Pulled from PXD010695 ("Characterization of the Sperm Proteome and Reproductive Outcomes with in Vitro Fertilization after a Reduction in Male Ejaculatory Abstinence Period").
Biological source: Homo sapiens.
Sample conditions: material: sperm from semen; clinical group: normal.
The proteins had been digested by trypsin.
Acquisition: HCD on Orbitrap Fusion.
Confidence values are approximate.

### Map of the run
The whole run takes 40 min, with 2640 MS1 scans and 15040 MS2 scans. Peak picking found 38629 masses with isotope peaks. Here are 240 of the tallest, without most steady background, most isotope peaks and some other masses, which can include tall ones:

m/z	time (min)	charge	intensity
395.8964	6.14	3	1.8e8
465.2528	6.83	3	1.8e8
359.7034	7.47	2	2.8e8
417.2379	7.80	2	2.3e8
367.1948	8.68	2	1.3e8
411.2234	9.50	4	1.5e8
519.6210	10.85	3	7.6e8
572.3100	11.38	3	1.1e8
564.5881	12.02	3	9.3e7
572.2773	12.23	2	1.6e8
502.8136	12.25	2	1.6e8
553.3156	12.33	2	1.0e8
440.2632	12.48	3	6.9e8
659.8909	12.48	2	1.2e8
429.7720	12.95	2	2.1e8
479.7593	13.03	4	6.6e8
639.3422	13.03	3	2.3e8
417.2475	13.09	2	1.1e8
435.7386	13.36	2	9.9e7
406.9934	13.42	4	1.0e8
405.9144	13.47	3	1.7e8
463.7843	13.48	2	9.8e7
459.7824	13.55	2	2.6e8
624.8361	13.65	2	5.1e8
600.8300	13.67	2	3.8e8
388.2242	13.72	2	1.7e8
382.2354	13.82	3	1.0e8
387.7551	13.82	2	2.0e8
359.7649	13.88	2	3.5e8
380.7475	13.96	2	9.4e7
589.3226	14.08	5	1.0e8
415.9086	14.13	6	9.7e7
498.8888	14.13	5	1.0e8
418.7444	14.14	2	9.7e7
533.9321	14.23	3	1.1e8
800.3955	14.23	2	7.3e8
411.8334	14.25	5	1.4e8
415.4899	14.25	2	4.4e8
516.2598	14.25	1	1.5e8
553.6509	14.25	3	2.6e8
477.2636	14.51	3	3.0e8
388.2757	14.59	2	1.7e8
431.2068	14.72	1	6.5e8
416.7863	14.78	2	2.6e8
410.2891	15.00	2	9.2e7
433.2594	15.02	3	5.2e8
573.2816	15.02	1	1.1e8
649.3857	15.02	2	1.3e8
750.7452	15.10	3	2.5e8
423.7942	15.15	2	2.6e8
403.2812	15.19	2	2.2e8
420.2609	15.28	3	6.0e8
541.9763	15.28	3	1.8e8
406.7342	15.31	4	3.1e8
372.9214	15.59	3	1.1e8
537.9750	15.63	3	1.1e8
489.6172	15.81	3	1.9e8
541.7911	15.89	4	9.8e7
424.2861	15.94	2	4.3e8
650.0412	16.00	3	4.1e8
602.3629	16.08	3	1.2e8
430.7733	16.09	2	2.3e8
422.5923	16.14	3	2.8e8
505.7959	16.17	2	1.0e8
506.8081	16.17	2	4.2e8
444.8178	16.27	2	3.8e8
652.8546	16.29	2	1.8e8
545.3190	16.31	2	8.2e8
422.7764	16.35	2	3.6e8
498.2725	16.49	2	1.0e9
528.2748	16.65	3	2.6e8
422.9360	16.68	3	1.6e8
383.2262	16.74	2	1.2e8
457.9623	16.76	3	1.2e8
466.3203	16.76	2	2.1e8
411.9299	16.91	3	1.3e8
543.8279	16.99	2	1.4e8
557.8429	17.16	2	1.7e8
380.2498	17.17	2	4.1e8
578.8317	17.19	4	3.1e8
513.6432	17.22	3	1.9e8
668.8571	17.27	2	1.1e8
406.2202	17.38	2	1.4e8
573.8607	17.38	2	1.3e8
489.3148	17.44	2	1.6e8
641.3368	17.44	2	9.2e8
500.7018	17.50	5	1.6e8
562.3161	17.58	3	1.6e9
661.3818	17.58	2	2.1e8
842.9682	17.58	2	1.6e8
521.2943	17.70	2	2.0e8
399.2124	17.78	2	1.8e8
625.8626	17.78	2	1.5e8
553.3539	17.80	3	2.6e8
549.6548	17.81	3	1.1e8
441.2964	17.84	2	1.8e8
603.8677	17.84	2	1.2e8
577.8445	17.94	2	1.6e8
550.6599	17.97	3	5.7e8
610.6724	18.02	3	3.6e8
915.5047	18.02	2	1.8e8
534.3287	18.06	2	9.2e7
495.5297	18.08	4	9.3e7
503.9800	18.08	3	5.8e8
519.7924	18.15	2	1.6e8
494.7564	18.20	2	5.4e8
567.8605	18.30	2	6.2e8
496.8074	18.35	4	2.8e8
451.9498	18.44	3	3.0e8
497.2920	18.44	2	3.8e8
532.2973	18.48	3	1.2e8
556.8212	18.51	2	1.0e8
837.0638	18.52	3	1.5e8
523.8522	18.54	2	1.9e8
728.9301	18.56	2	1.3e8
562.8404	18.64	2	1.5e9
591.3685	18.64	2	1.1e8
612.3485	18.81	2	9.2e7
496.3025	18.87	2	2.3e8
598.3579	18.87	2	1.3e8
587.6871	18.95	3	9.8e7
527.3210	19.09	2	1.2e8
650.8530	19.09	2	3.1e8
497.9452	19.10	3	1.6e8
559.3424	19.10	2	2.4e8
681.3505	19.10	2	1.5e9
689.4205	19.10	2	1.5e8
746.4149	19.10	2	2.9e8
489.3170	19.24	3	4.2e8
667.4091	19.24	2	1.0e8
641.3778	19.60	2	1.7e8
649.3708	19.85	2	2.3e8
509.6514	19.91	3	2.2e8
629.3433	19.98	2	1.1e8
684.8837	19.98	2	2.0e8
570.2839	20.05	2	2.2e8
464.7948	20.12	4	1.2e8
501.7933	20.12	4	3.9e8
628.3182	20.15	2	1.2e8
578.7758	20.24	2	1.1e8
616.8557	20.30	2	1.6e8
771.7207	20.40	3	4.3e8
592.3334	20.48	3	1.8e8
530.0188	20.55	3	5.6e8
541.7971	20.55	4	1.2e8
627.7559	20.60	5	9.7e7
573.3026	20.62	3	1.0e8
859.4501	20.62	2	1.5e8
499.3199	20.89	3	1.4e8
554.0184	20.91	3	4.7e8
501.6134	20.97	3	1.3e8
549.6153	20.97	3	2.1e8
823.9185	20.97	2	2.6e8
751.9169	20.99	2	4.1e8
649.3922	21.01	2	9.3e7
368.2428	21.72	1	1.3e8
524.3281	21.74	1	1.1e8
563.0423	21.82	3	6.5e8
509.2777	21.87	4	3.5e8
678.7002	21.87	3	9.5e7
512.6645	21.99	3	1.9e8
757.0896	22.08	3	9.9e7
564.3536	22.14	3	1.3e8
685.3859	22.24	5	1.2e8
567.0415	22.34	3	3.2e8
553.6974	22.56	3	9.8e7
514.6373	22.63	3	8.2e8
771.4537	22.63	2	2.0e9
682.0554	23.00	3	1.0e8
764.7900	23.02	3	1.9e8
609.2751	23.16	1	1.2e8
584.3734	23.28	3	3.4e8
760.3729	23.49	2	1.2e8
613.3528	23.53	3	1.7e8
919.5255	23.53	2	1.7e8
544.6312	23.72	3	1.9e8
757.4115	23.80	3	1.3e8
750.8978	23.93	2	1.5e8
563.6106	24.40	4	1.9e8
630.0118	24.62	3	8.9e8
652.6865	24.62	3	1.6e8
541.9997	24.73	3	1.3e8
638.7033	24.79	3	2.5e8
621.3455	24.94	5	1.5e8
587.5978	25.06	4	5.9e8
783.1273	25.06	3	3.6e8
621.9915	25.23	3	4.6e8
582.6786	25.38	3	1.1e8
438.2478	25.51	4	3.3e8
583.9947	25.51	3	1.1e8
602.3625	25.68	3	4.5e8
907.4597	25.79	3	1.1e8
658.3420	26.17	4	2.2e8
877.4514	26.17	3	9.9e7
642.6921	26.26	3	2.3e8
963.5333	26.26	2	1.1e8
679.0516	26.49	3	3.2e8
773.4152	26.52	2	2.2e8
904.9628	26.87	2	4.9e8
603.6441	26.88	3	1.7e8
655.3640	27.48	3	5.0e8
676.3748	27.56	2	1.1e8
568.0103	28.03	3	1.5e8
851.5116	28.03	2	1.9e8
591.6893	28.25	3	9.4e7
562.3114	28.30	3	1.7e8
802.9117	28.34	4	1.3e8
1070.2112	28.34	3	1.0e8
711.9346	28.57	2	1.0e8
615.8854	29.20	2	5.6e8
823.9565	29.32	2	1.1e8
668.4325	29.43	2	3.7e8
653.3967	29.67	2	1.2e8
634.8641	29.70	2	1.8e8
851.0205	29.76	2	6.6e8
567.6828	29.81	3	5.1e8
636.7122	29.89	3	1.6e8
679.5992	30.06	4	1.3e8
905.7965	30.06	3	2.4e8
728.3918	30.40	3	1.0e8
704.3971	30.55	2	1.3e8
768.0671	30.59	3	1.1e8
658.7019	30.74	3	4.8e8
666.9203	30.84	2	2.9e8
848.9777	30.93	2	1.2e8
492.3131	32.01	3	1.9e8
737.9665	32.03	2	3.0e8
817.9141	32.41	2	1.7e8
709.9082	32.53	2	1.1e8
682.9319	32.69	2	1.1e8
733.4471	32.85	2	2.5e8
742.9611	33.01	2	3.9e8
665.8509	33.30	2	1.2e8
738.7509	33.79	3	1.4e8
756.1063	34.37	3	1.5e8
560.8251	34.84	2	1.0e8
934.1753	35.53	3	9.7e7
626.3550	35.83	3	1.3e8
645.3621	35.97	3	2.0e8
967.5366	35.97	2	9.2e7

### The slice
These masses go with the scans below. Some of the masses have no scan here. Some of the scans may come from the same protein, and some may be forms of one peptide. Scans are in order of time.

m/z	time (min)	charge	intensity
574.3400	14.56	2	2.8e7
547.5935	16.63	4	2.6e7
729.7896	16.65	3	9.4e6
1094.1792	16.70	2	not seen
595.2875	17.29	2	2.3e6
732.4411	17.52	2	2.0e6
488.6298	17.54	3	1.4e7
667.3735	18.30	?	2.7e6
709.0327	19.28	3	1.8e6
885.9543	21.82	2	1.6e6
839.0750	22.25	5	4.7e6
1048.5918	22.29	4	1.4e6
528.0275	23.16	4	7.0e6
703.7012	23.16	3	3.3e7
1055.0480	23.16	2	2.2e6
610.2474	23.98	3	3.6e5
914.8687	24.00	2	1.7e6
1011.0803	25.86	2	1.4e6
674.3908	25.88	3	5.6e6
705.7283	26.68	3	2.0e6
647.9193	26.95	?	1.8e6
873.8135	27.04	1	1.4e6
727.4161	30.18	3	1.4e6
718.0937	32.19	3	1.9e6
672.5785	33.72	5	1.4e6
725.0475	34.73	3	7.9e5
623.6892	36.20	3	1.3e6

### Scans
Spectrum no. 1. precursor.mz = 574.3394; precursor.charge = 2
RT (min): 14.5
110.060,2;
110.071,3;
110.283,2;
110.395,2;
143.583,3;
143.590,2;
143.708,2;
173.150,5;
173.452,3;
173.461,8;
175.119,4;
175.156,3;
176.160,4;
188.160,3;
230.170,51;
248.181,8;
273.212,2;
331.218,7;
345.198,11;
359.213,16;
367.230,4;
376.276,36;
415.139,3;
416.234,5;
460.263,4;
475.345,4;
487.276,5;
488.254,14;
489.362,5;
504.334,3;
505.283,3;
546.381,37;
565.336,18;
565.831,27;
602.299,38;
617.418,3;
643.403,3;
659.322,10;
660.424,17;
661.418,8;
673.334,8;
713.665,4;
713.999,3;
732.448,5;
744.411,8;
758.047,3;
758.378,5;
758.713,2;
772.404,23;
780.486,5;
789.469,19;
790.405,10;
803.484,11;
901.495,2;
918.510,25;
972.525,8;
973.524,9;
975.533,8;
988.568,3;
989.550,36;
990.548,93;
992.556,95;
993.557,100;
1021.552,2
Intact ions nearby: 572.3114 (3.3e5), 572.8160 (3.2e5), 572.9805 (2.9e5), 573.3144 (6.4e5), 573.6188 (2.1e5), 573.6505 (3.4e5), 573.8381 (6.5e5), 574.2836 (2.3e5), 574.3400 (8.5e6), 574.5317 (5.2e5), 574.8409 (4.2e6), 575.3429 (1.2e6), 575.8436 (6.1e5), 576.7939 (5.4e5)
Peptide candidates:
#1 (+229.16)-DAADAVK(+229.16) 0.99
Protein: Calcium/calmodulin-dependent protein kinase type IV (CAMK4, Q16566)
Ions assigned: 230.17 (intact tag), 602.30 (b4), 546.38 (y3), 376.28 (y1), 565.83 (parent-NH3++), 772.40 (b6), 565.34 (parent-H2O++), 345.20 (b1), 803.48 (y6), 673.33 (b5), 744.41 (a6), 416.23 (b2), 732.45 (y5), 487.28 (b3), 475.35 (y2), 643.40 (y4-H2O)

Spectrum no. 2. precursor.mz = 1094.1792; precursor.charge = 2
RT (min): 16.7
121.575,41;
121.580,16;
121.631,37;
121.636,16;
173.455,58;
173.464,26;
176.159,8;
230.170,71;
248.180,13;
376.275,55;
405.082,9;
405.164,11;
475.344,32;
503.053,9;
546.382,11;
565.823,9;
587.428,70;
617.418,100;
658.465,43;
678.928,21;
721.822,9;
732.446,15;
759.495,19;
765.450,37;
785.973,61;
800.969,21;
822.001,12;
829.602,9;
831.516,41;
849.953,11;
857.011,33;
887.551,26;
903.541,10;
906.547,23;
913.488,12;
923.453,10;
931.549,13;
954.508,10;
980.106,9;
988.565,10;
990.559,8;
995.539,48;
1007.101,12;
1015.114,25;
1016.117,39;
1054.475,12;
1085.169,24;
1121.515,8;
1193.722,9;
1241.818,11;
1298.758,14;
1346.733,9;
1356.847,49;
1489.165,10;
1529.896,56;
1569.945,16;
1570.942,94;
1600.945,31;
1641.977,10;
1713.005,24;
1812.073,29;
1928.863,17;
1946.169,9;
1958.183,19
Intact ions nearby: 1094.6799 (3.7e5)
Peptide candidates:
#1 (+229.16)-K(+229.16)APK(+229.16)EDVDAAVK(+229.16) 0.99
Protein: Bifunctional glutamate/proline--tRNA ligase (EPRS1, P07814)
Ions assigned: 617.42 (y4), 1570.94 (b8), 230.17 (intact tag), 587.43 (b1), 785.97 (b8++), 1529.90 (y10), 376.28 (y1), 1356.85 (b6), 658.47 (b2), 831.52 (y6), 765.45 (y10++), 857.01 (b10++), 475.34 (y2), 1812.07 (b11), 1713.01 (b10), 1085.17 (parent-H2O++), 906.55 (b11++), 678.93 (b6++), 800.97 (y11++), 732.45 (y5), 913.49 (int(PK(+229.16)EDVD)), 546.38 (y3), 1241.82 (b5), 1641.98 (b9)

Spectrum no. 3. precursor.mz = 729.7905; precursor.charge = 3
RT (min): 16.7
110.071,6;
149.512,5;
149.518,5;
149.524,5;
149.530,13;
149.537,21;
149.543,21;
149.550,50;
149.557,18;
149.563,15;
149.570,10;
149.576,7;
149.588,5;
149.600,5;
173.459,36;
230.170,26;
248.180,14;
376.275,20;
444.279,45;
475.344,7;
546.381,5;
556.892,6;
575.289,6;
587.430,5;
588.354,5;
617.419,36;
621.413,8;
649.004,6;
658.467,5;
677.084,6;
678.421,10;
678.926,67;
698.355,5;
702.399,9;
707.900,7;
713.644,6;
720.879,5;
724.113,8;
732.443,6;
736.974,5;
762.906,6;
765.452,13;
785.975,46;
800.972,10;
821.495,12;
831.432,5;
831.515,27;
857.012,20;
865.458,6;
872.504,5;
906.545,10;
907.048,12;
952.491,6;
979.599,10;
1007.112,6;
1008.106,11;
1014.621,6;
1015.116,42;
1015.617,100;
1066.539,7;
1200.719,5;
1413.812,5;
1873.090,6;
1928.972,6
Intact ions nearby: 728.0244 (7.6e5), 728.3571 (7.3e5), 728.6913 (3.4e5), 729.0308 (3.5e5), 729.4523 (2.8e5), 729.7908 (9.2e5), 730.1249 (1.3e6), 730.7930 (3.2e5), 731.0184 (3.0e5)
The same neutral mass as scan 2, in a different charge state and at about the same time. The peaks in common include that scan's y1, y2, y3, y4, y5, y6, y10++ and y11++.
Peptide candidates:
#1 (+229.16)-K(+229.16)APK(+229.16)EDVDAAVK(+229.16) 0.99
Protein: Bifunctional glutamate/proline--tRNA ligase (EPRS1, P07814)
Ions assigned: 678.93 (b6++), 785.98 (b8++), 617.42 (y4), 831.52 (y6), 230.17 (intact tag), 376.28 (y1), 857.01 (b10++), 765.45 (y10++), 821.50 (b9++), 907.05 (b11++ 13C), 800.97 (y11++), 906.55 (b11++), 621.41 (b5++), 724.11 (parent-NH3+++), 475.34 (y2), 556.89 (b4++), 732.44 (y5), 587.43 (b1), 658.47 (b2), 546.38 (y3)

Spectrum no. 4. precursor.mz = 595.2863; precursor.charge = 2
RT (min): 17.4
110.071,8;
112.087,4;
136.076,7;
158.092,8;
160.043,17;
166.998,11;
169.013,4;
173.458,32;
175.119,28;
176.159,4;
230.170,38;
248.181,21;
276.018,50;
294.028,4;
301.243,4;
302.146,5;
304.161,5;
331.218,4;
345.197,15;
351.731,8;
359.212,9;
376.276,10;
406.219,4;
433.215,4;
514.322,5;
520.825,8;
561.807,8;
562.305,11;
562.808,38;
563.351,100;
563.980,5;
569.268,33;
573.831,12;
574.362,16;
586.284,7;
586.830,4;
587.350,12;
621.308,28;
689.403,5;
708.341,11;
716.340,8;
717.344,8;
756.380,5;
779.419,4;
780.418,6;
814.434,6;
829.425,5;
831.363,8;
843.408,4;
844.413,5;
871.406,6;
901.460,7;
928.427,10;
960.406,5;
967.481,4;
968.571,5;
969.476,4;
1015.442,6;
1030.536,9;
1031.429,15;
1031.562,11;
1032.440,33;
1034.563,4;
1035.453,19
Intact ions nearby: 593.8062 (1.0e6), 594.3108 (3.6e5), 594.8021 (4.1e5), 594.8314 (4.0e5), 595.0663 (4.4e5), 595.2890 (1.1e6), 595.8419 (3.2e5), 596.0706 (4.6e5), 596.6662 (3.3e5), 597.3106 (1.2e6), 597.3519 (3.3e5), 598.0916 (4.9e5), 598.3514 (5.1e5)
Peptide candidates:
#1 (+229.16)-EFN(+0.98)SYGSR 0.98
Protein: Cytoplasmic aconitate hydratase (ACO1, P21399)
Ions assigned: 230.17 (intact tag), 569.27 (y5), 175.12 (y1), 621.31 (b3), 708.34 (b4), 928.43 (b6), 359.21 (b1), 831.36 (y7), 158.09 (y1-NH3), 136.08 (immonium Y), 586.28 (parent-H2O++), 871.41 (b5), 302.15 (y3-NH3), 843.41 (a5), 331.22 (a1), 112.09 (immonium R-NH3)

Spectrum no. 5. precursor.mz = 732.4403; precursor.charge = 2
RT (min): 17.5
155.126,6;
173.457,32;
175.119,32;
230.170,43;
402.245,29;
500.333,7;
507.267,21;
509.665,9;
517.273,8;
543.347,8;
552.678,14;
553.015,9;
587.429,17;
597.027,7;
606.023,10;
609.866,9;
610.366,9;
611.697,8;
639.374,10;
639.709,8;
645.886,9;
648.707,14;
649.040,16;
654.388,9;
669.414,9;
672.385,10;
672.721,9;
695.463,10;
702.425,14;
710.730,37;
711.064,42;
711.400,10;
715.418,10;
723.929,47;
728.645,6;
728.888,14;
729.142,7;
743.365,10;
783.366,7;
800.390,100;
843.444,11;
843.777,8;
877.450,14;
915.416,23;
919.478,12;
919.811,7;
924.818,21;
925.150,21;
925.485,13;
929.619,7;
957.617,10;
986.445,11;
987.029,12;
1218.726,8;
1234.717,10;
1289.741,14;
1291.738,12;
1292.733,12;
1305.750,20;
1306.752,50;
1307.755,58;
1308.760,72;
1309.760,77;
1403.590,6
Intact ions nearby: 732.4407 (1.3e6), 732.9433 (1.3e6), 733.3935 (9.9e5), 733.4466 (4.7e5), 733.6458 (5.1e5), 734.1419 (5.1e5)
Peptide candidates:
#1 (+229.16)-K(+229.16)LQEFNAR 0.90
Protein: Calcium/calmodulin-dependent protein kinase type IV (CAMK4, Q16566)
Ions assigned: 723.93 (parent-NH3++), 230.17 (intact tag), 175.12 (y1), 507.27 (y4), 587.43 (b1), 877.45 (y7), 957.62 (b4), 610.37 (b6++ 13C), 609.87 (b6++), 1218.73 (b6), 929.62 (a4)

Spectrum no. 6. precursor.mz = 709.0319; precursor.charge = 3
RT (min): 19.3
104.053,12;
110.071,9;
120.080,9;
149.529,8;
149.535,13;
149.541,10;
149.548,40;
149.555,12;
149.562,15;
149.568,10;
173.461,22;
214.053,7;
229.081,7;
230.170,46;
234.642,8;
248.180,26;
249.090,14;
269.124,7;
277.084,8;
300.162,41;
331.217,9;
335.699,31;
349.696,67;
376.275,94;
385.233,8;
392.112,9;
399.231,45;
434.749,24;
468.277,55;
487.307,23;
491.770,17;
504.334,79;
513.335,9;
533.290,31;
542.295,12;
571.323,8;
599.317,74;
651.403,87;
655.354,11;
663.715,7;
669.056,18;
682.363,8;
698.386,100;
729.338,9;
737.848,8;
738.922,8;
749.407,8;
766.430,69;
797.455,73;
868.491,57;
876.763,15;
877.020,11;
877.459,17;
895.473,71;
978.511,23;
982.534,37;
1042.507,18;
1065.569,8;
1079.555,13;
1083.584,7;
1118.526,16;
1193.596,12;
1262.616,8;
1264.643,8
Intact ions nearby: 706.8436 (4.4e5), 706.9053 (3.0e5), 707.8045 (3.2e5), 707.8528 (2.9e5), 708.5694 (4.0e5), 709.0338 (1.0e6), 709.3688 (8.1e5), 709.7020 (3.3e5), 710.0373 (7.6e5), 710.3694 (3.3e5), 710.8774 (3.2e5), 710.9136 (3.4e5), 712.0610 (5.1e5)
Peptide candidates:
#1 (+229.16)-THMVVANTM(+15.99)EDFQK(+229.16) 0.99
Protein: Bifunctional glutamate/proline--tRNA ligase (EPRS1, P07814)
Ions assigned: 698.39 (b4), 376.28 (y1), 651.40 (y3), 504.33 (y2), 599.32 (b3), 797.46 (b5), 895.47 (y5), 766.43 (y4), 349.70 (b4++), 868.49 (b6), 468.28 (b2), 230.17 (intact tag), 399.23 (b5++), 300.16 (b3++), 982.53 (b7), 533.29 (b8-H2O++), 434.75 (b6++), 978.51 (y6-CH4SO), 487.31 (y2-NH3), 1042.51 (y6), 491.77 (b7++), 877.46 (y5-H2O), 249.09 (int(TM(+15.99))), 1079.56 (y7-CH4SO), 104.05 (immonium M), 1193.60 (y8-CH4SO), 542.30 (b8++), 729.34 (b11-NH3++), 120.08 (immonium F), 331.22 (b1), 110.07 (immonium H), 392.11 (int(M(+15.99)ED)), 749.41 (y4-NH3), 277.08 (int(M(+15.99)E)), 571.32 (a3), 234.64 (b2++), 737.85 (b11++), 1065.57 (b8-H2O), 1264.64 (y9-CH4SO), 1083.58 (b8)

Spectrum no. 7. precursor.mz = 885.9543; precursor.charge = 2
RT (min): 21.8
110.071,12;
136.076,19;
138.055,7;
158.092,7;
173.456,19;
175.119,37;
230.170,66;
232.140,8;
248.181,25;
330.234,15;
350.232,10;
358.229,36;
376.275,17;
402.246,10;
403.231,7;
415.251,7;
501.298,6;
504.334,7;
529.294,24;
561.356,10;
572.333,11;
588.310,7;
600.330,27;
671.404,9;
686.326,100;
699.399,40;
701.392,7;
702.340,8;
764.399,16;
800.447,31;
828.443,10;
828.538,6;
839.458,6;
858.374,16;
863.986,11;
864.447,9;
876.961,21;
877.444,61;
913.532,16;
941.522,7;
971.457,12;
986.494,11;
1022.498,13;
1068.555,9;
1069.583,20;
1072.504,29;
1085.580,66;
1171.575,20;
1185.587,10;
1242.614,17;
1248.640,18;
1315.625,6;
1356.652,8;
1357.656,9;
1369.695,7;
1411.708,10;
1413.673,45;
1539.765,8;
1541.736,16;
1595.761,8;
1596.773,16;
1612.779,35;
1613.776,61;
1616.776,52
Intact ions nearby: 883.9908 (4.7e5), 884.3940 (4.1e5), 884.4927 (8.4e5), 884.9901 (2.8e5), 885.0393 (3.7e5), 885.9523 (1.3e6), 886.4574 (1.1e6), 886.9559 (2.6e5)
Peptide candidates:
#1 (+229.16)-QGNAVTLGDYYQGR 0.99
Protein: Lipolysis-stimulated lipoprotein receptor (LSR, Q86X29)
Ions assigned: 686.33 (y5), 1085.58 (b9), 230.17 (intact tag), 877.44 (parent-NH3++), 1413.67 (y13), 699.40 (b5), 175.12 (y1), 358.23 (b1), 800.45 (b6), 1072.50 (y9), 600.33 (b4), 529.29 (b3), 1171.58 (y10), 136.08 (immonium Y), 1248.64 (b10), 1242.61 (y11), 913.53 (b7), 1596.77 (b13), 858.37 (y7), 330.23 (a1), 971.46 (y8), 572.33 (a4), 1411.71 (b11), 1068.56 (b9-NH3), 671.40 (a5), 1357.66 (y12 13C), 1356.65 (y12), 1539.77 (b12), 232.14 (y2), 415.25 (b2), 158.09 (y1-NH3), 501.30 (a3)

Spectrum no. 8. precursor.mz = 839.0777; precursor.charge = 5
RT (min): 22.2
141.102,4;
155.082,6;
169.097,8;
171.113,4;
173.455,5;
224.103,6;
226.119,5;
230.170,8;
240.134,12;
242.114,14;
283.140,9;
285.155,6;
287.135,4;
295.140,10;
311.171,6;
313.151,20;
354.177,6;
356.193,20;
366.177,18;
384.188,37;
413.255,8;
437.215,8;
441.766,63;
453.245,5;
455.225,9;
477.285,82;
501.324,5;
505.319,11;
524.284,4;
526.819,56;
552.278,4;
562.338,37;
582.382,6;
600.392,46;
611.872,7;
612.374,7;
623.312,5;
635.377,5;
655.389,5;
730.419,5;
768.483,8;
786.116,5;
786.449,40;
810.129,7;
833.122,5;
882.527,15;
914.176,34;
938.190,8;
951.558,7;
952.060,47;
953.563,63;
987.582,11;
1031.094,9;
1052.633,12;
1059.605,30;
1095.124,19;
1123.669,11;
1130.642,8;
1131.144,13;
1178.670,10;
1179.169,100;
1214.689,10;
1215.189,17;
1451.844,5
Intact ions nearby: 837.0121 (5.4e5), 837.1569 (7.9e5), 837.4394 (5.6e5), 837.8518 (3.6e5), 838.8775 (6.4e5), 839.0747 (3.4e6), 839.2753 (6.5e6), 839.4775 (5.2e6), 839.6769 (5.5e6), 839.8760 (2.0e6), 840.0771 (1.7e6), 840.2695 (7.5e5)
Peptide candidates:
#1 (+229.16)-LASVPAGGAVAVSAAPGSAAPAAGSAPAAAEEK(+229.16)K(+229.16)DEK(+229.16) 0.90
Protein: Large ribosomal subunit protein P2 (RPLP2, P05387)
Ions assigned: 1179.17 (y17++), 953.56 (b9), 952.06 (y11++), 600.39 (b4), 786.45 (y17+++), 384.19 (int(PGSAA)), 914.18 (y22+++), 1059.61 (y14++), 313.15 (int(APGS)), 1095.12 (y15++), 1215.19 (y18++ 13C), 882.53 (b8), 242.11 (int(PGS)), 1131.14 (y16++ 13C), 240.13 (int(AAP)), 1052.63 (b10), 505.32 (y2), 1123.67 (b11), 987.58 (y12++), 1214.69 (y18++), 455.23 (int(PAAGSA)), 1031.09 (y13++), 283.14 (int(PAGG)), 169.10 (int(PA)), 1130.64 (y16++), 230.17 (intact tag), 768.48 (b6), 810.13 (y18+++), 311.17 (int(AAPA)), 354.18 (int(PAGGA)), 224.10 (int(PGS-H2O)), 285.16 (int(GGAV)), 582.38 (b4-H2O), 155.08 (int(PG)), 730.42 (y15+++), 501.32 (b3), 226.12 (int(PAG)), 1451.84 (b15), 453.25 (int(PAGGAV)), 141.10 (int(PA-CO)), 287.14 (int(GSAA)), 171.11 (int(AV))

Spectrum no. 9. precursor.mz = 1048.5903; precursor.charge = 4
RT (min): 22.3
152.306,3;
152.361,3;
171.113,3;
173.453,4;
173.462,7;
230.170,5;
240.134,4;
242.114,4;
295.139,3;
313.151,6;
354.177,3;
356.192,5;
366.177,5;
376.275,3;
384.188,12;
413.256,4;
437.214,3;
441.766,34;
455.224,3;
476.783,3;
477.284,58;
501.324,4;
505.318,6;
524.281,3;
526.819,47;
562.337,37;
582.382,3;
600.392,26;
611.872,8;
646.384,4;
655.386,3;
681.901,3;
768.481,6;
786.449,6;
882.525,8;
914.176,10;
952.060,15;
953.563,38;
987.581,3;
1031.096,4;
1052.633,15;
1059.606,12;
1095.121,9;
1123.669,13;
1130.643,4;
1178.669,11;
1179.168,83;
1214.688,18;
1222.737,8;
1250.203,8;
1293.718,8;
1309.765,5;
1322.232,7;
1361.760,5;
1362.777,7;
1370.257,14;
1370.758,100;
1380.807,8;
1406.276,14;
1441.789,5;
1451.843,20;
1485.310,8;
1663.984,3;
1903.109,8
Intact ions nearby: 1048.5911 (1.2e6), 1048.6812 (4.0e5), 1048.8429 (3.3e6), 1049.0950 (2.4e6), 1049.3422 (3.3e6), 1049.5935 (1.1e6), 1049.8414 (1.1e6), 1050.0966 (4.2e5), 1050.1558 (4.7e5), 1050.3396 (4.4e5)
The same neutral mass as scan 8, in a different charge state and at about the same time. Shared peaks include scan 8's y13++, y14++, y15++, y16++, y17++, y17+++, y18++ and y22+++.
Peptide candidates:
#1 (+229.16)-LASVPAGGAVAVSAAPGSAAPAAGSAPAAAEEK(+229.16)K(+229.16)DEK(+229.16) 0.99
Protein: Large ribosomal subunit protein P2 (RPLP2, P05387)
Ions assigned: 1370.76 (y22++), 1179.17 (y17++), 953.56 (b9), 600.39 (b4), 1451.84 (b15), 1214.69 (y18++), 952.06 (y11++), 1052.63 (b10), 1406.28 (y23++), 1123.67 (b11), 1059.61 (y14++), 384.19 (int(PGSAA)), 914.18 (y22+++), 1095.12 (y15++), 1903.11 (y11), 1250.20 (y19++), 1222.74 (b12), 882.53 (b8), 1293.72 (y20++), 1485.31 (y25++), 1380.81 (b14), 1322.23 (y21++), 786.45 (y17+++), 768.48 (b6), 505.32 (y2), 313.15 (int(APGS)), 1361.76 (y22-H2O++), 230.17 (intact tag), 1441.79 (y24++), 1309.77 (b13), 1130.64 (y16++), 1031.10 (y13++), 501.32 (b3), 242.11 (int(PGS)), 240.13 (int(AAP)), 354.18 (int(PAGGA)), 455.22 (int(PAAGSA)), 376.28 (y1), 582.38 (b4-H2O), 1663.98 (y8), 171.11 (int(AV)), 987.58 (y12++)

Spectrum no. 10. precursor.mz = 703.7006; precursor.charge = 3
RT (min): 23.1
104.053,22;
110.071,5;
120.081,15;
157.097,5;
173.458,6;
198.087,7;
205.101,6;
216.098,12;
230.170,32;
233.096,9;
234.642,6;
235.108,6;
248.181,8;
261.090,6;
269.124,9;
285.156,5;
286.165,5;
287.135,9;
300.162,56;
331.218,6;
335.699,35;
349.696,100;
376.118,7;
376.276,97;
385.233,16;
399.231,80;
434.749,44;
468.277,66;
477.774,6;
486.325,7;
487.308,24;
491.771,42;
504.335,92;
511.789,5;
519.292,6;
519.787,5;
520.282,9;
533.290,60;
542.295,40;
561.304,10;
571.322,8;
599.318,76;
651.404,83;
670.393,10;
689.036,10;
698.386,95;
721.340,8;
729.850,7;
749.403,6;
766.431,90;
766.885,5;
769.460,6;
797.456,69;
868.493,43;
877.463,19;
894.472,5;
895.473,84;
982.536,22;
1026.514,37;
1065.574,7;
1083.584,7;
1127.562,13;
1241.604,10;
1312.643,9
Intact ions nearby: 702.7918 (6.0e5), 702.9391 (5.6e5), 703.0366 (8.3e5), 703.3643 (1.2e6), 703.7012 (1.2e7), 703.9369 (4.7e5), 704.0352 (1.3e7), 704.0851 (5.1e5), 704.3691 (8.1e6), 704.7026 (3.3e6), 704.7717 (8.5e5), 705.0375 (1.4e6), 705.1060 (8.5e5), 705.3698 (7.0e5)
Compared with scan 6, the neutral mass is about 15.99 Da lighter. The peaks in common include scan 6's b7++, b8, b8++, y1, y2, y3, y4 and y5. Moved by the same mass, divided by the ion's charge: that scan's b11++ to 729.85, y6 to 1026.51.
Peptide candidates:
#1 (+229.16)-THMVVANTMEDFQK(+229.16) 0.99
Protein: Bifunctional glutamate/proline--tRNA ligase (EPRS1, P07814)
Ions assigned: 349.70 (b4++), 376.28 (y1), 698.39 (b4), 504.34 (y2), 766.43 (y4), 895.47 (y5), 651.40 (y3), 399.23 (b5++), 599.32 (b3), 797.46 (b5), 468.28 (b2), 533.29 (b8-H2O++), 300.16 (b3++), 434.75 (b6++), 868.49 (b6), 491.77 (b7++), 542.30 (b8++), 1026.51 (y6), 230.17 (intact tag), 487.31 (y2-NH3), 982.54 (b7), 104.05 (immonium M), 877.46 (y5-H2O), 120.08 (immonium F), 1127.56 (y7), 216.10 (int(NT)), 1241.60 (y8), 670.39 (a4), 269.12 (int(ANT-H2O)), 287.14 (int(ANT)), 1312.64 (y9), 233.10 (int(TM)), 721.34 (b11-NH3++), 571.32 (a3), 1065.57 (b8-H2O), 729.85 (b11++), 1083.58 (b8), 198.09 (int(NT-H2O)), 376.12 (int(MED)), 486.33 (y2-H2O), 205.10 (int(TM-CO)), 234.64 (b2++), 769.46 (a5), 749.40 (y4-NH3), 261.09 (int(ME)), 331.22 (b1), 285.16 (int(VAN)), 110.07 (immonium H)

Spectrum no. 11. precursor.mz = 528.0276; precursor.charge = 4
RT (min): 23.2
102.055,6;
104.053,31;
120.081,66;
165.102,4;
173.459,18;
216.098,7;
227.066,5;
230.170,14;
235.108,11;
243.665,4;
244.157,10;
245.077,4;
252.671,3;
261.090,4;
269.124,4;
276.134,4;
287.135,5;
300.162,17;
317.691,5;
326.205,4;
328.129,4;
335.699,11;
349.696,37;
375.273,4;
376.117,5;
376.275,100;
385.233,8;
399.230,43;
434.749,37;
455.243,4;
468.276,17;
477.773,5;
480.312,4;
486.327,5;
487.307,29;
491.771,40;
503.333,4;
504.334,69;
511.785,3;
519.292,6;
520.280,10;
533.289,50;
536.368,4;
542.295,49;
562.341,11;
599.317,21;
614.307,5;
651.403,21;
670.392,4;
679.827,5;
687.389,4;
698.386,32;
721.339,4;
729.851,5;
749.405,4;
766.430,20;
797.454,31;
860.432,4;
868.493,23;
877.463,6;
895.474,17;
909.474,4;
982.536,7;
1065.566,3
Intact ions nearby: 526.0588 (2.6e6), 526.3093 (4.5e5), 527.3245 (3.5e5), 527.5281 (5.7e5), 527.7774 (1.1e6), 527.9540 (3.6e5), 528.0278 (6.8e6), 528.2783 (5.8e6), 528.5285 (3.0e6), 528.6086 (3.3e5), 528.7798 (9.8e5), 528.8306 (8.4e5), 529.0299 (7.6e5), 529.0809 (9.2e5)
Same neutral mass as scan 10, in a different charge state and at about the same time. Recurring here: that scan's b7++, b8++, b11++, y1, y2, y3, y4 and y5.
Peptide candidates:
#1 (+229.16)-THMVVANTMEDFQK(+229.16) 0.99
Protein: Bifunctional glutamate/proline--tRNA ligase (EPRS1, P07814)
Ions assigned: 376.28 (y1), 504.33 (y2), 120.08 (immonium F), 533.29 (b8-H2O++), 542.30 (b8++), 399.23 (b5++), 491.77 (b7++), 434.75 (b6++), 349.70 (b4++), 698.39 (b4), 797.45 (b5), 104.05 (immonium M), 487.31 (y2-NH3), 868.49 (b6), 599.32 (b3), 651.40 (y3), 766.43 (y4), 468.28 (b2), 300.16 (b3++), 895.47 (y5), 230.17 (intact tag), 244.16 (y2-NH3++), 982.54 (b7), 216.10 (int(NT)), 102.06 (immonium E), 877.46 (y5-H2O), 486.33 (y2-H2O), 287.14 (int(ANT)), 729.85 (b11++), 317.69 (y3-NH3++), 227.07 (int(ED-H2O)), 376.12 (int(MED)), 269.12 (int(ANT-H2O)), 245.08 (int(ED)), 276.13 (int(FQ)), 721.34 (b11-NH3++), 749.41 (y4-NH3), 670.39 (a4), 261.09 (int(ME)), 326.21 (y3++), 1065.57 (b8-H2O), 252.67 (y2++)

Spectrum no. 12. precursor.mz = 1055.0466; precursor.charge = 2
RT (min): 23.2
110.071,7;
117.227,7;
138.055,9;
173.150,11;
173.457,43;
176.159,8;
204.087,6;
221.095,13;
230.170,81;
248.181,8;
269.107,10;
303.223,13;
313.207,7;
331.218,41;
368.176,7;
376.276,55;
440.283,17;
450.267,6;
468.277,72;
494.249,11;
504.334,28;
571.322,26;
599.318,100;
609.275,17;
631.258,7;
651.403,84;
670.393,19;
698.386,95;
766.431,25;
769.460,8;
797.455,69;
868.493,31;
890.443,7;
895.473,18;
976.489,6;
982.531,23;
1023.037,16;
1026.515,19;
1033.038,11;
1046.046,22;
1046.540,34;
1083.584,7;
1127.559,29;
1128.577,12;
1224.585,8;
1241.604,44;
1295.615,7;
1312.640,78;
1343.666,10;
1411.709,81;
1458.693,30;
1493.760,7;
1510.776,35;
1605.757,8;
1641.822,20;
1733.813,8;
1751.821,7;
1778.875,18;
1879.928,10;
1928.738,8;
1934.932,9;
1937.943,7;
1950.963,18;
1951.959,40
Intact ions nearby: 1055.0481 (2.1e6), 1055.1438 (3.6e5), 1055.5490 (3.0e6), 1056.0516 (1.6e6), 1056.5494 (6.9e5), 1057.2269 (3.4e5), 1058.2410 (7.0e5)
The same neutral mass as scan 10, at another charge and at about the same time. Recurring here: scan 10's y2, y3, y4, y5, y6, y7, y8 and y9.
Peptide candidates:
#1 (+229.16)-THMVVANTMEDFQK(+229.16) 0.99
Protein: Bifunctional glutamate/proline--tRNA ligase (EPRS1, P07814)
Ions assigned: 599.32 (b3), 698.39 (b4), 651.40 (y3), 1411.71 (y10), 230.17 (intact tag), 1312.64 (y9), 468.28 (b2), 797.46 (b5), 376.28 (y1), 1241.60 (y8), 331.22 (b1), 1510.78 (y11), 1046.54 (parent-NH3++), 868.49 (b6), 1458.69 (b11), 1127.56 (y7), 504.33 (y2), 571.32 (a3), 766.43 (y4), 982.53 (b7), 1046.05 (parent-H2O++), 1641.82 (y12), 1026.52 (y6), 670.39 (a4), 895.47 (y5), 1778.88 (y13), 440.28 (a2), 303.22 (a1), 269.11 (int(HM)), 1343.67 (b10), 769.46 (a5), 1224.59 (y8-NH3), 1733.81 (b13), 1605.76 (b12), 1295.62 (y9-NH3), 110.07 (immonium H), 1083.58 (b8), 368.18 (int(HMV)), 1493.76 (y11-NH3), 450.27 (b2-H2O)

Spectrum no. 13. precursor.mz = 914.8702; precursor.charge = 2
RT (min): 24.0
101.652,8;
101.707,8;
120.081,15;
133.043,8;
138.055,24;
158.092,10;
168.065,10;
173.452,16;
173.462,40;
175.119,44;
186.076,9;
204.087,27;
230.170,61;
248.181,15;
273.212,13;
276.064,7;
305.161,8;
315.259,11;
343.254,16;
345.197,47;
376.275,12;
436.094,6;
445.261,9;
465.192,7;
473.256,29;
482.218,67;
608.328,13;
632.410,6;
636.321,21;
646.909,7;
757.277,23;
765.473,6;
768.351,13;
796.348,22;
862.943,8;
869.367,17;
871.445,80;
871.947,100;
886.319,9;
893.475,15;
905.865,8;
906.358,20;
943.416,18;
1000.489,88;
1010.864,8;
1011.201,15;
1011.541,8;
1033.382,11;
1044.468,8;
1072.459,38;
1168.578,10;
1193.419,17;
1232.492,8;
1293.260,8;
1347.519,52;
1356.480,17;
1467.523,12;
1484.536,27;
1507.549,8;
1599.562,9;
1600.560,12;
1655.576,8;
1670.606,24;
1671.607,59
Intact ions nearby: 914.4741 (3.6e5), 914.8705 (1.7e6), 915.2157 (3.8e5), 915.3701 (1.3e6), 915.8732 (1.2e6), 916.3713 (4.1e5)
Peptide candidates:
#1 (+229.16)-DQYC(+57.02)FEC(+57.02)DC(+57.02)FR 0.99
Protein: Histone-lysine N-methyltransferase SMYD3 (SMYD3, Q9H7B4)
Ions assigned: 482.22 (y3), 230.17 (intact tag), 1347.52 (b8), 345.20 (b1), 175.12 (y1), 1072.46 (b6), 473.26 (b2), 1484.54 (y10), 757.28 (y5), 796.35 (b4), 636.32 (b3), 906.36 (parent-NH3++), 943.42 (b5), 1193.42 (y8), 1356.48 (y9), 120.08 (immonium F), 608.33 (a3), 768.35 (a4), 1467.52 (y10-NH3), 1033.38 (y7), 158.09 (y1-NH3), 886.32 (y6), 445.26 (a2), 305.16 (y2-NH3), 1232.49 (b7), 905.87 (parent-H2O++), 1044.47 (a6), 133.04 (immonium C(cam)), 1507.55 (b9), 276.06 (int(C(+57.02)D)), 465.19 (y3-NH3), 436.09 (int(C(+57.02)DC(+57.02)))

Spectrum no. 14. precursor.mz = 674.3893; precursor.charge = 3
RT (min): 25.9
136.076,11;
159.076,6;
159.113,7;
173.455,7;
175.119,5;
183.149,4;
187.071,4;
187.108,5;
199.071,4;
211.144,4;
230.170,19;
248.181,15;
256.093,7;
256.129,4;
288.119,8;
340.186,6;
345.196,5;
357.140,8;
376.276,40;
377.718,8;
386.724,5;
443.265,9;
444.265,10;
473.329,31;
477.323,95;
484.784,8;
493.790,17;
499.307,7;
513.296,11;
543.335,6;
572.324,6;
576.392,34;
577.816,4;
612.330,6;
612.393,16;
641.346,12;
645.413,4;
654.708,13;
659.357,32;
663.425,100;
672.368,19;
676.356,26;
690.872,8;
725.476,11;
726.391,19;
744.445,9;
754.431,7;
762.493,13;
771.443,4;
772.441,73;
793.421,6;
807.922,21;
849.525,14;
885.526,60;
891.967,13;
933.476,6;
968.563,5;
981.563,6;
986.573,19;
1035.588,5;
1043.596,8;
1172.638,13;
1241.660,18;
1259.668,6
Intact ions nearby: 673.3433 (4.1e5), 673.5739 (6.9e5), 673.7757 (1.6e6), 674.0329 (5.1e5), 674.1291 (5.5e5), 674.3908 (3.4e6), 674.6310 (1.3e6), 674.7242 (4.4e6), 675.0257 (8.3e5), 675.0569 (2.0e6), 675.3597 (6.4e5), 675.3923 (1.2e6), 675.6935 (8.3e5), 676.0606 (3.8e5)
Peptide candidates:
#1 (+229.16)-VDQSILTGESVSVTK(+229.16) 0.99
Protein: Sarcoplasmic/endoplasmic reticulum calcium ATPase 3 (ATP2A3, Q93084)
Ions assigned: 663.43 (y4), 477.32 (y2), 772.44 (b5), 885.53 (b6), 376.28 (y1), 576.39 (y3), 659.36 (b4), 986.57 (b7), 230.17 (intact tag), 1241.66 (b10-H2O), 849.53 (y6), 762.49 (y5), 1172.64 (b9), 641.35 (b4-H2O), 444.27 (b2), 744.45 (a5), 1043.60 (b8), 288.12 (int(TGE)), 159.11 (int(SV-CO)), 754.43 (b5-H2O), 1259.67 (b10), 159.08 (int(TG)), 572.32 (b3), 187.11 (int(SV)), 968.56 (b7-H2O), 1035.59 (y8), 187.07 (int(GE)), 645.41 (y4-H2O)

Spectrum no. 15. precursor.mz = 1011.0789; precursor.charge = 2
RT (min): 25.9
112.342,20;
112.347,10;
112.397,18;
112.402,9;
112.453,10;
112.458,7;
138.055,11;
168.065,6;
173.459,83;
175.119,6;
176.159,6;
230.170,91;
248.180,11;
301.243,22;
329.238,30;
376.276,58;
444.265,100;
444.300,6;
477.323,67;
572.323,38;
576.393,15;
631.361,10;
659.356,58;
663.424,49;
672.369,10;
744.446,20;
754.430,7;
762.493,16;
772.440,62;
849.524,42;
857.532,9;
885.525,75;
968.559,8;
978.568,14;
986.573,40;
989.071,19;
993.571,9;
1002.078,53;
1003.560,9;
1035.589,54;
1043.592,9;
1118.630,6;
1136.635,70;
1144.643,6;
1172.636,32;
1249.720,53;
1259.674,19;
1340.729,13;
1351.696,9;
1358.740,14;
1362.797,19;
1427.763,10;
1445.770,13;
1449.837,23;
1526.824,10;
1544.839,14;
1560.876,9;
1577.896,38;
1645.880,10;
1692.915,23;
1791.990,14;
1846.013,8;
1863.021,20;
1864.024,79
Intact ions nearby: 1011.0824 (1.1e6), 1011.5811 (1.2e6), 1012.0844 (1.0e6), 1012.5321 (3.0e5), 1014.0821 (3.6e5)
The same neutral mass as scan 14, at another charge and at about the same time. Shared peaks include that scan's b10, y1, y2, y3, y4, y5, y6 and y8.
Peptide candidates:
#1 (+229.16)-VDQSILTGESVSVTK(+229.16) 0.99
Protein: Sarcoplasmic/endoplasmic reticulum calcium ATPase 3 (ATP2A3, Q93084)
Ions assigned: 444.27 (b2), 230.17 (intact tag), 885.53 (b6), 1136.64 (y9), 477.32 (y2), 772.44 (b5), 659.36 (b4), 376.28 (y1), 1035.59 (y8), 1249.72 (y10), 1002.08 (parent-H2O++), 663.42 (y4), 849.52 (y6), 986.57 (b7), 1577.90 (y13), 572.32 (b3), 1172.64 (b9), 329.24 (b1), 1449.84 (y12), 1692.92 (y14), 301.24 (a1), 744.45 (a5), 1362.80 (y11), 1259.67 (b10), 762.49 (y5), 576.39 (y3), 1358.74 (b11), 1544.84 (b13), 978.57 (y7), 1445.77 (b12), 1340.73 (b11-H2O), 631.36 (a4), 1645.88 (b14), 1427.76 (b12-H2O), 1526.82 (b13-H2O), 1043.59 (b8), 1560.88 (y13-NH3), 857.53 (a6), 968.56 (b7-H2O), 754.43 (b5-H2O), 1118.63 (y9-H2O), 1144.64 (a9)

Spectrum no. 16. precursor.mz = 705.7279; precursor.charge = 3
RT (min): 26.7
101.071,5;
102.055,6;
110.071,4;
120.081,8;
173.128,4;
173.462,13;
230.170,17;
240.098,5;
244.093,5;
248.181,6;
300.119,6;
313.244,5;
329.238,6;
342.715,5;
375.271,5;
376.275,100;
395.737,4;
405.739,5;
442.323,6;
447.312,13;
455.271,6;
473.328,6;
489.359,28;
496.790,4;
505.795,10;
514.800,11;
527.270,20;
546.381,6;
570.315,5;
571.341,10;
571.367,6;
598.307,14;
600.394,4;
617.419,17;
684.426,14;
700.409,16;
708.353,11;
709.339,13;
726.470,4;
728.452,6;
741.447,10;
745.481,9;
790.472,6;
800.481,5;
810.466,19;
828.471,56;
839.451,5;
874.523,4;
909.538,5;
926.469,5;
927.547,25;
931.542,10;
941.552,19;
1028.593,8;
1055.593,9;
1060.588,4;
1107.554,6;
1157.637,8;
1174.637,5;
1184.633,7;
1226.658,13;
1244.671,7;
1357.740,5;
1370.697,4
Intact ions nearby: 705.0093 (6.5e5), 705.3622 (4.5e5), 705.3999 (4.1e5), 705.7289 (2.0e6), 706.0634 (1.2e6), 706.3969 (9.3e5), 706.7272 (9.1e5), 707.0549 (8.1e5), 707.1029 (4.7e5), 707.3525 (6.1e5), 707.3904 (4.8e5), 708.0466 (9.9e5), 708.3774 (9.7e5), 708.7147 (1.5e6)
Peptide candidates:
#1 (+229.16)-VLEEQINEGEQQLK(+229.16) 0.99
Protein: Sorting nexin-4 (SNX4, O95219)
Ions assigned: 376.28 (y1), 828.47 (b5), 489.36 (y2), 810.47 (b5-H2O), 941.55 (b6), 617.42 (y3), 230.17 (intact tag), 700.41 (b4), 931.54 (y6), 745.48 (y4), 1055.59 (b7), 1184.63 (b8), 571.37 (b3), 728.45 (y4-NH3), 329.24 (b1), 442.32 (b2), 102.06 (immonium E), 244.09 (int(NE)), 101.07 (immonium Q), 1174.64 (y8), 1370.70 (b10), 600.39 (y3-NH3), 874.52 (y5), 1060.59 (y7)

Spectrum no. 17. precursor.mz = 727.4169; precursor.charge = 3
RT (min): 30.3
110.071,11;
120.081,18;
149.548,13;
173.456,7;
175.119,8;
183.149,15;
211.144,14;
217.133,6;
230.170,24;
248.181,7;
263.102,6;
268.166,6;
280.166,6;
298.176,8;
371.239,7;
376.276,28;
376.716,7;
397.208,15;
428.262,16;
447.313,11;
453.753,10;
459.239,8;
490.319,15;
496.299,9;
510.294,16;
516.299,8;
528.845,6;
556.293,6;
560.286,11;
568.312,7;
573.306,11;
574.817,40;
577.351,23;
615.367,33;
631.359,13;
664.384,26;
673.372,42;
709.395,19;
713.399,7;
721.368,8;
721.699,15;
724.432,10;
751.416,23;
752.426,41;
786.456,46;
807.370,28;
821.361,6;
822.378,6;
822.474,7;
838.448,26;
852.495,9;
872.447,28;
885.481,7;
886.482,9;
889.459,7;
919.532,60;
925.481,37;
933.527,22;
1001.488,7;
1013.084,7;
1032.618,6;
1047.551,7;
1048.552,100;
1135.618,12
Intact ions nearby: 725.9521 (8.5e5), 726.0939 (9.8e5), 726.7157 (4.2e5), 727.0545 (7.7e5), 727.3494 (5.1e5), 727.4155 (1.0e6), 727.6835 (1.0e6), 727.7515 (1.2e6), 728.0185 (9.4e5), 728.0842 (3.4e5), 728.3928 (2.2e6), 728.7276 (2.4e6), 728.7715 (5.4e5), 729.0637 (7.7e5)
Peptide candidates:
#1 (+229.16)-NATVHPGLELPLMMAK(+229.16) 0.99
Protein: Phosphoribosyl pyrophosphate synthase-associated protein 1 (PRPSAP1, Q14558)
Ions assigned: 919.53 (y6), 752.43 (b5), 574.82 (b9++), 615.37 (b4), 376.28 (y1), 230.17 (intact tag), 709.40 (y4), 510.29 (b8++), 397.21 (int(PGLE)), 631.36 (b10++), 447.31 (y2), 110.07 (immonium H), 724.43 (a5), 453.75 (b7++), 516.30 (b3), 822.47 (y5), 376.72 (b5++), 268.17 (int(PGL)), 1032.62 (y7)
Apparently also in the isolation window: (+229.16)-ENSLLFDPLSSSSSNK(+229.16) (3+), giving 490.32 (y2), 560.29 (b3), 577.35 (y3), 664.38 (y4), 673.37 (b4), 751.42 (y5), 786.46 (b5), 838.45 (y6), 925.48 (y7), 933.53 (b6), 1048.55 (b7), 1135.62 (y9)

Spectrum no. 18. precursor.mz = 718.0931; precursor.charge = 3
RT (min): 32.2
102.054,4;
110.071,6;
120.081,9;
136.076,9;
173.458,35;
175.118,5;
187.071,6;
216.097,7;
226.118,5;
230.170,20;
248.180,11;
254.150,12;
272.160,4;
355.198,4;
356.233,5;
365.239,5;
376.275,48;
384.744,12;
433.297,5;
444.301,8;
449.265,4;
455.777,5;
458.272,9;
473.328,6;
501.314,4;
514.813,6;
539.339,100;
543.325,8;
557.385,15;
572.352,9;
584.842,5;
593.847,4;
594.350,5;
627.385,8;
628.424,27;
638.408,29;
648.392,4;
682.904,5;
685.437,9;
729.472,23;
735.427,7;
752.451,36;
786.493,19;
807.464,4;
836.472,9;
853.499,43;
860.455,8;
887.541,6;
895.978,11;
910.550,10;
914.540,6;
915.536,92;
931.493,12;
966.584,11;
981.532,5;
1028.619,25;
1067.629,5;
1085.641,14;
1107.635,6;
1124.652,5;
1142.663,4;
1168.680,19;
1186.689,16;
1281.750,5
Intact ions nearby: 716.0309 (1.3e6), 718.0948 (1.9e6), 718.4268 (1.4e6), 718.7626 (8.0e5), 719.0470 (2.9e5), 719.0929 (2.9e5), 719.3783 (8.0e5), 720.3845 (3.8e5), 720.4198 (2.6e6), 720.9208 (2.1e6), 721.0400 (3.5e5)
Peptide candidates:
#1 (+229.16)-TILATGELGTLTNVYK(+229.16) 0.99
Protein: Deoxyribose-phosphate aldolase (DERA, Q9Y315)
Ions assigned: 539.34 (y2), 915.54 (b7), 376.28 (y1), 853.50 (y5), 752.45 (y4), 638.41 (y3), 628.42 (b4), 1028.62 (b8), 729.47 (b5), 230.17 (intact tag), 1168.68 (b10-H2O), 786.49 (b6), 1186.69 (b10), 557.39 (b3), 1085.64 (b9), 254.15 (int(LGT-H2O)), 966.58 (y6), 836.47 (y5-NH3), 136.08 (immonium Y), 444.30 (b2), 216.10 (int(TN)), 735.43 (y4-NH3), 887.54 (a7), 187.07 (int(GE)), 1107.64 (y8-NH3), 1124.65 (y8), 1067.63 (y7), 102.05 (immonium E), 272.16 (int(LGT))

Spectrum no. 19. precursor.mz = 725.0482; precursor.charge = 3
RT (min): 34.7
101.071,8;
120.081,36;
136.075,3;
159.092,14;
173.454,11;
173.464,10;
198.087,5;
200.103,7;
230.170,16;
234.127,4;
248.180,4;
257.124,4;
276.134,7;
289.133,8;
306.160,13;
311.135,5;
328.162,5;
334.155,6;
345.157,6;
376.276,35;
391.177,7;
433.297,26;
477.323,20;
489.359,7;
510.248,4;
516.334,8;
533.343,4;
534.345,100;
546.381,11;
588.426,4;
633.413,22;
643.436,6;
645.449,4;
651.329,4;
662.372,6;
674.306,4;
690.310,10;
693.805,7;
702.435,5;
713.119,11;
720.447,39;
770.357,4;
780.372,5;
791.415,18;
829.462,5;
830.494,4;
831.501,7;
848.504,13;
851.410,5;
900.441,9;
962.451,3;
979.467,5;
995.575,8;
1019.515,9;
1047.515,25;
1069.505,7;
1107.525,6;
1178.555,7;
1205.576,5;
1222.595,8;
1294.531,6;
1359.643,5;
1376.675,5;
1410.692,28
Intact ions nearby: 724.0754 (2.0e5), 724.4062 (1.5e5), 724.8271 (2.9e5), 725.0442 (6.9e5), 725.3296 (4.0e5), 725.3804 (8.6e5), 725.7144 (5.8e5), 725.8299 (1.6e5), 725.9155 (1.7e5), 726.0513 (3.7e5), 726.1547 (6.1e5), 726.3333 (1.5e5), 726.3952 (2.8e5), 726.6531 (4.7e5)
Peptide candidates:
#1 WFGFLEAQQAFQSVGTK(+229.16) 0.99
Protein: Bifunctional glutamate/proline--tRNA ligase (EPRS1, P07814)
Ions assigned: 534.35 (y3), 720.45 (y5), 120.08 (immonium F), 376.28 (y1), 633.41 (y4), 477.32 (y2), 230.17 (intact tag), 159.09 (immonium W), 306.16 (a2), 848.50 (y6), 516.33 (y3-H2O), 101.07 (immonium Q), 995.58 (y7), 391.18 (b3), 276.13 (int(FQ)), 200.10 (int(AQ)), 1178.56 (b10), 1107.53 (b9), 334.16 (b2), 780.37 (b6), 851.41 (b7), 702.44 (y5-H2O), 979.47 (b8), 328.16 (int(AQQ)), 651.33 (b5), 830.49 (y6-H2O), 257.12 (int(QQ))

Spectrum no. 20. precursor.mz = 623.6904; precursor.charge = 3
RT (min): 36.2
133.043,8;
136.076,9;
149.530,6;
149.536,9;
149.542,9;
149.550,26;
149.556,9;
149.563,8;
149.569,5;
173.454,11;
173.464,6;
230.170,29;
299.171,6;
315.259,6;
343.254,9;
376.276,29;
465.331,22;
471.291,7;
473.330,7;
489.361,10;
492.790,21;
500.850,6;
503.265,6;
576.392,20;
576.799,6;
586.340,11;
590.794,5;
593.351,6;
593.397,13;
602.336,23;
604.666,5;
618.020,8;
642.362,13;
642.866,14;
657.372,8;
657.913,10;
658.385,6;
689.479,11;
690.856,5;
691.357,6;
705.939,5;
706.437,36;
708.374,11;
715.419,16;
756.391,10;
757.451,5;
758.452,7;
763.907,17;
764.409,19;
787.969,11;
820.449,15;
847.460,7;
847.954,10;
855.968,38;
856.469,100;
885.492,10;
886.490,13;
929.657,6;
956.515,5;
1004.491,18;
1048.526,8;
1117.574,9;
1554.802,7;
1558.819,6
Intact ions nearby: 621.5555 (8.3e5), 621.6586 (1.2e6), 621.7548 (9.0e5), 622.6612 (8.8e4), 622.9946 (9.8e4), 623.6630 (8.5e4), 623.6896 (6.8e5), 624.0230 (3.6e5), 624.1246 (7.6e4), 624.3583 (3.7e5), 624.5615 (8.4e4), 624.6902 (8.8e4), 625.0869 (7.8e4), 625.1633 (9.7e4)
Peptide candidates: no confident match

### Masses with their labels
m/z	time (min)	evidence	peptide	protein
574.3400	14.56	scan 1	(+229.16)-DAADAVK(+229.16)	CAMK4
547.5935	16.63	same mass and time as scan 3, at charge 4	(+229.16)-K(+229.16)APK(+229.16)EDVDAAVK(+229.16)	EPRS1
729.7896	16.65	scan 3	(+229.16)-K(+229.16)APK(+229.16)EDVDAAVK(+229.16)	EPRS1
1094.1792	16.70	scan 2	(+229.16)-K(+229.16)APK(+229.16)EDVDAAVK(+229.16)	EPRS1
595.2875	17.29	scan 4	(+229.16)-EFN(+0.98)SYGSR	ACO1
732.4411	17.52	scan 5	(+229.16)-K(+229.16)LQEFNAR	CAMK4
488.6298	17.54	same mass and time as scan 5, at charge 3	(+229.16)-K(+229.16)LQEFNAR	CAMK4
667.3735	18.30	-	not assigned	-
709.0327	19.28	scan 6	(+229.16)-THMVVANTM(+15.99)EDFQK(+229.16)	EPRS1
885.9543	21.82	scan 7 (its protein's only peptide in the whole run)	(+229.16)-QGNAVTLGDYYQGR	LSR (rests on one peptide)
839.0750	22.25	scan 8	(+229.16)-LASVPAGGAVAVSAAPGSAAPAAGSAPAAAEEK(+229.16)K(+229.16)DEK(+229.16)	RPLP2
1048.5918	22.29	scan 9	(+229.16)-LASVPAGGAVAVSAAPGSAAPAAGSAPAAAEEK(+229.16)K(+229.16)DEK(+229.16)	RPLP2
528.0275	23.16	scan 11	(+229.16)-THMVVANTMEDFQK(+229.16)	EPRS1
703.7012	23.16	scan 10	(+229.16)-THMVVANTMEDFQK(+229.16)	EPRS1
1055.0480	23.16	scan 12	(+229.16)-THMVVANTMEDFQK(+229.16)	EPRS1
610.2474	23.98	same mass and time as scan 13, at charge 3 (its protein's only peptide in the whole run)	(+229.16)-DQYC(+57.02)FEC(+57.02)DC(+57.02)FR	SMYD3 (rests on one peptide)
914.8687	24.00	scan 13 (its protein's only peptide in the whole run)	(+229.16)-DQYC(+57.02)FEC(+57.02)DC(+57.02)FR	SMYD3 (rests on one peptide)
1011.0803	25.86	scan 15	(+229.16)-VDQSILTGESVSVTK(+229.16)	ATP2A3
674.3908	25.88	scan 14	(+229.16)-VDQSILTGESVSVTK(+229.16)	ATP2A3
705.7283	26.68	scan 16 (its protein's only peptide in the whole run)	(+229.16)-VLEEQINEGEQQLK(+229.16)	SNX4 (rests on one peptide)
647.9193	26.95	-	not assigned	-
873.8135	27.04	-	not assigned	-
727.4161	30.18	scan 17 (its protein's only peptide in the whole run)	(+229.16)-NATVHPGLELPLMMAK(+229.16)	PRPSAP1 (rests on one peptide)
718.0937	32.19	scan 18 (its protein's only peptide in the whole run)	(+229.16)-TILATGELGTLTNVYK(+229.16)	DERA (rests on one peptide)
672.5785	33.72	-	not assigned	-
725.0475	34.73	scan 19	WFGFLEAQQAFQSVGTK(+229.16)	EPRS1
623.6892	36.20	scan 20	not assigned	-

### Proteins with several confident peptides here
- Scans 1 and 5: 2 peptides of Calcium/calmodulin-dependent protein kinase type IV (CAMK4, Q16566). These scans cover residues 140-146 and 316-323 of its 473 residues.
- Scans 2, 3, 6, 10, 11, 12 and 19: 3 peptides of Bifunctional glutamate/proline--tRNA ligase (EPRS1, P07814). These scans cover residues 150-166, 771-782 and 1422-1435 of its 1512 residues.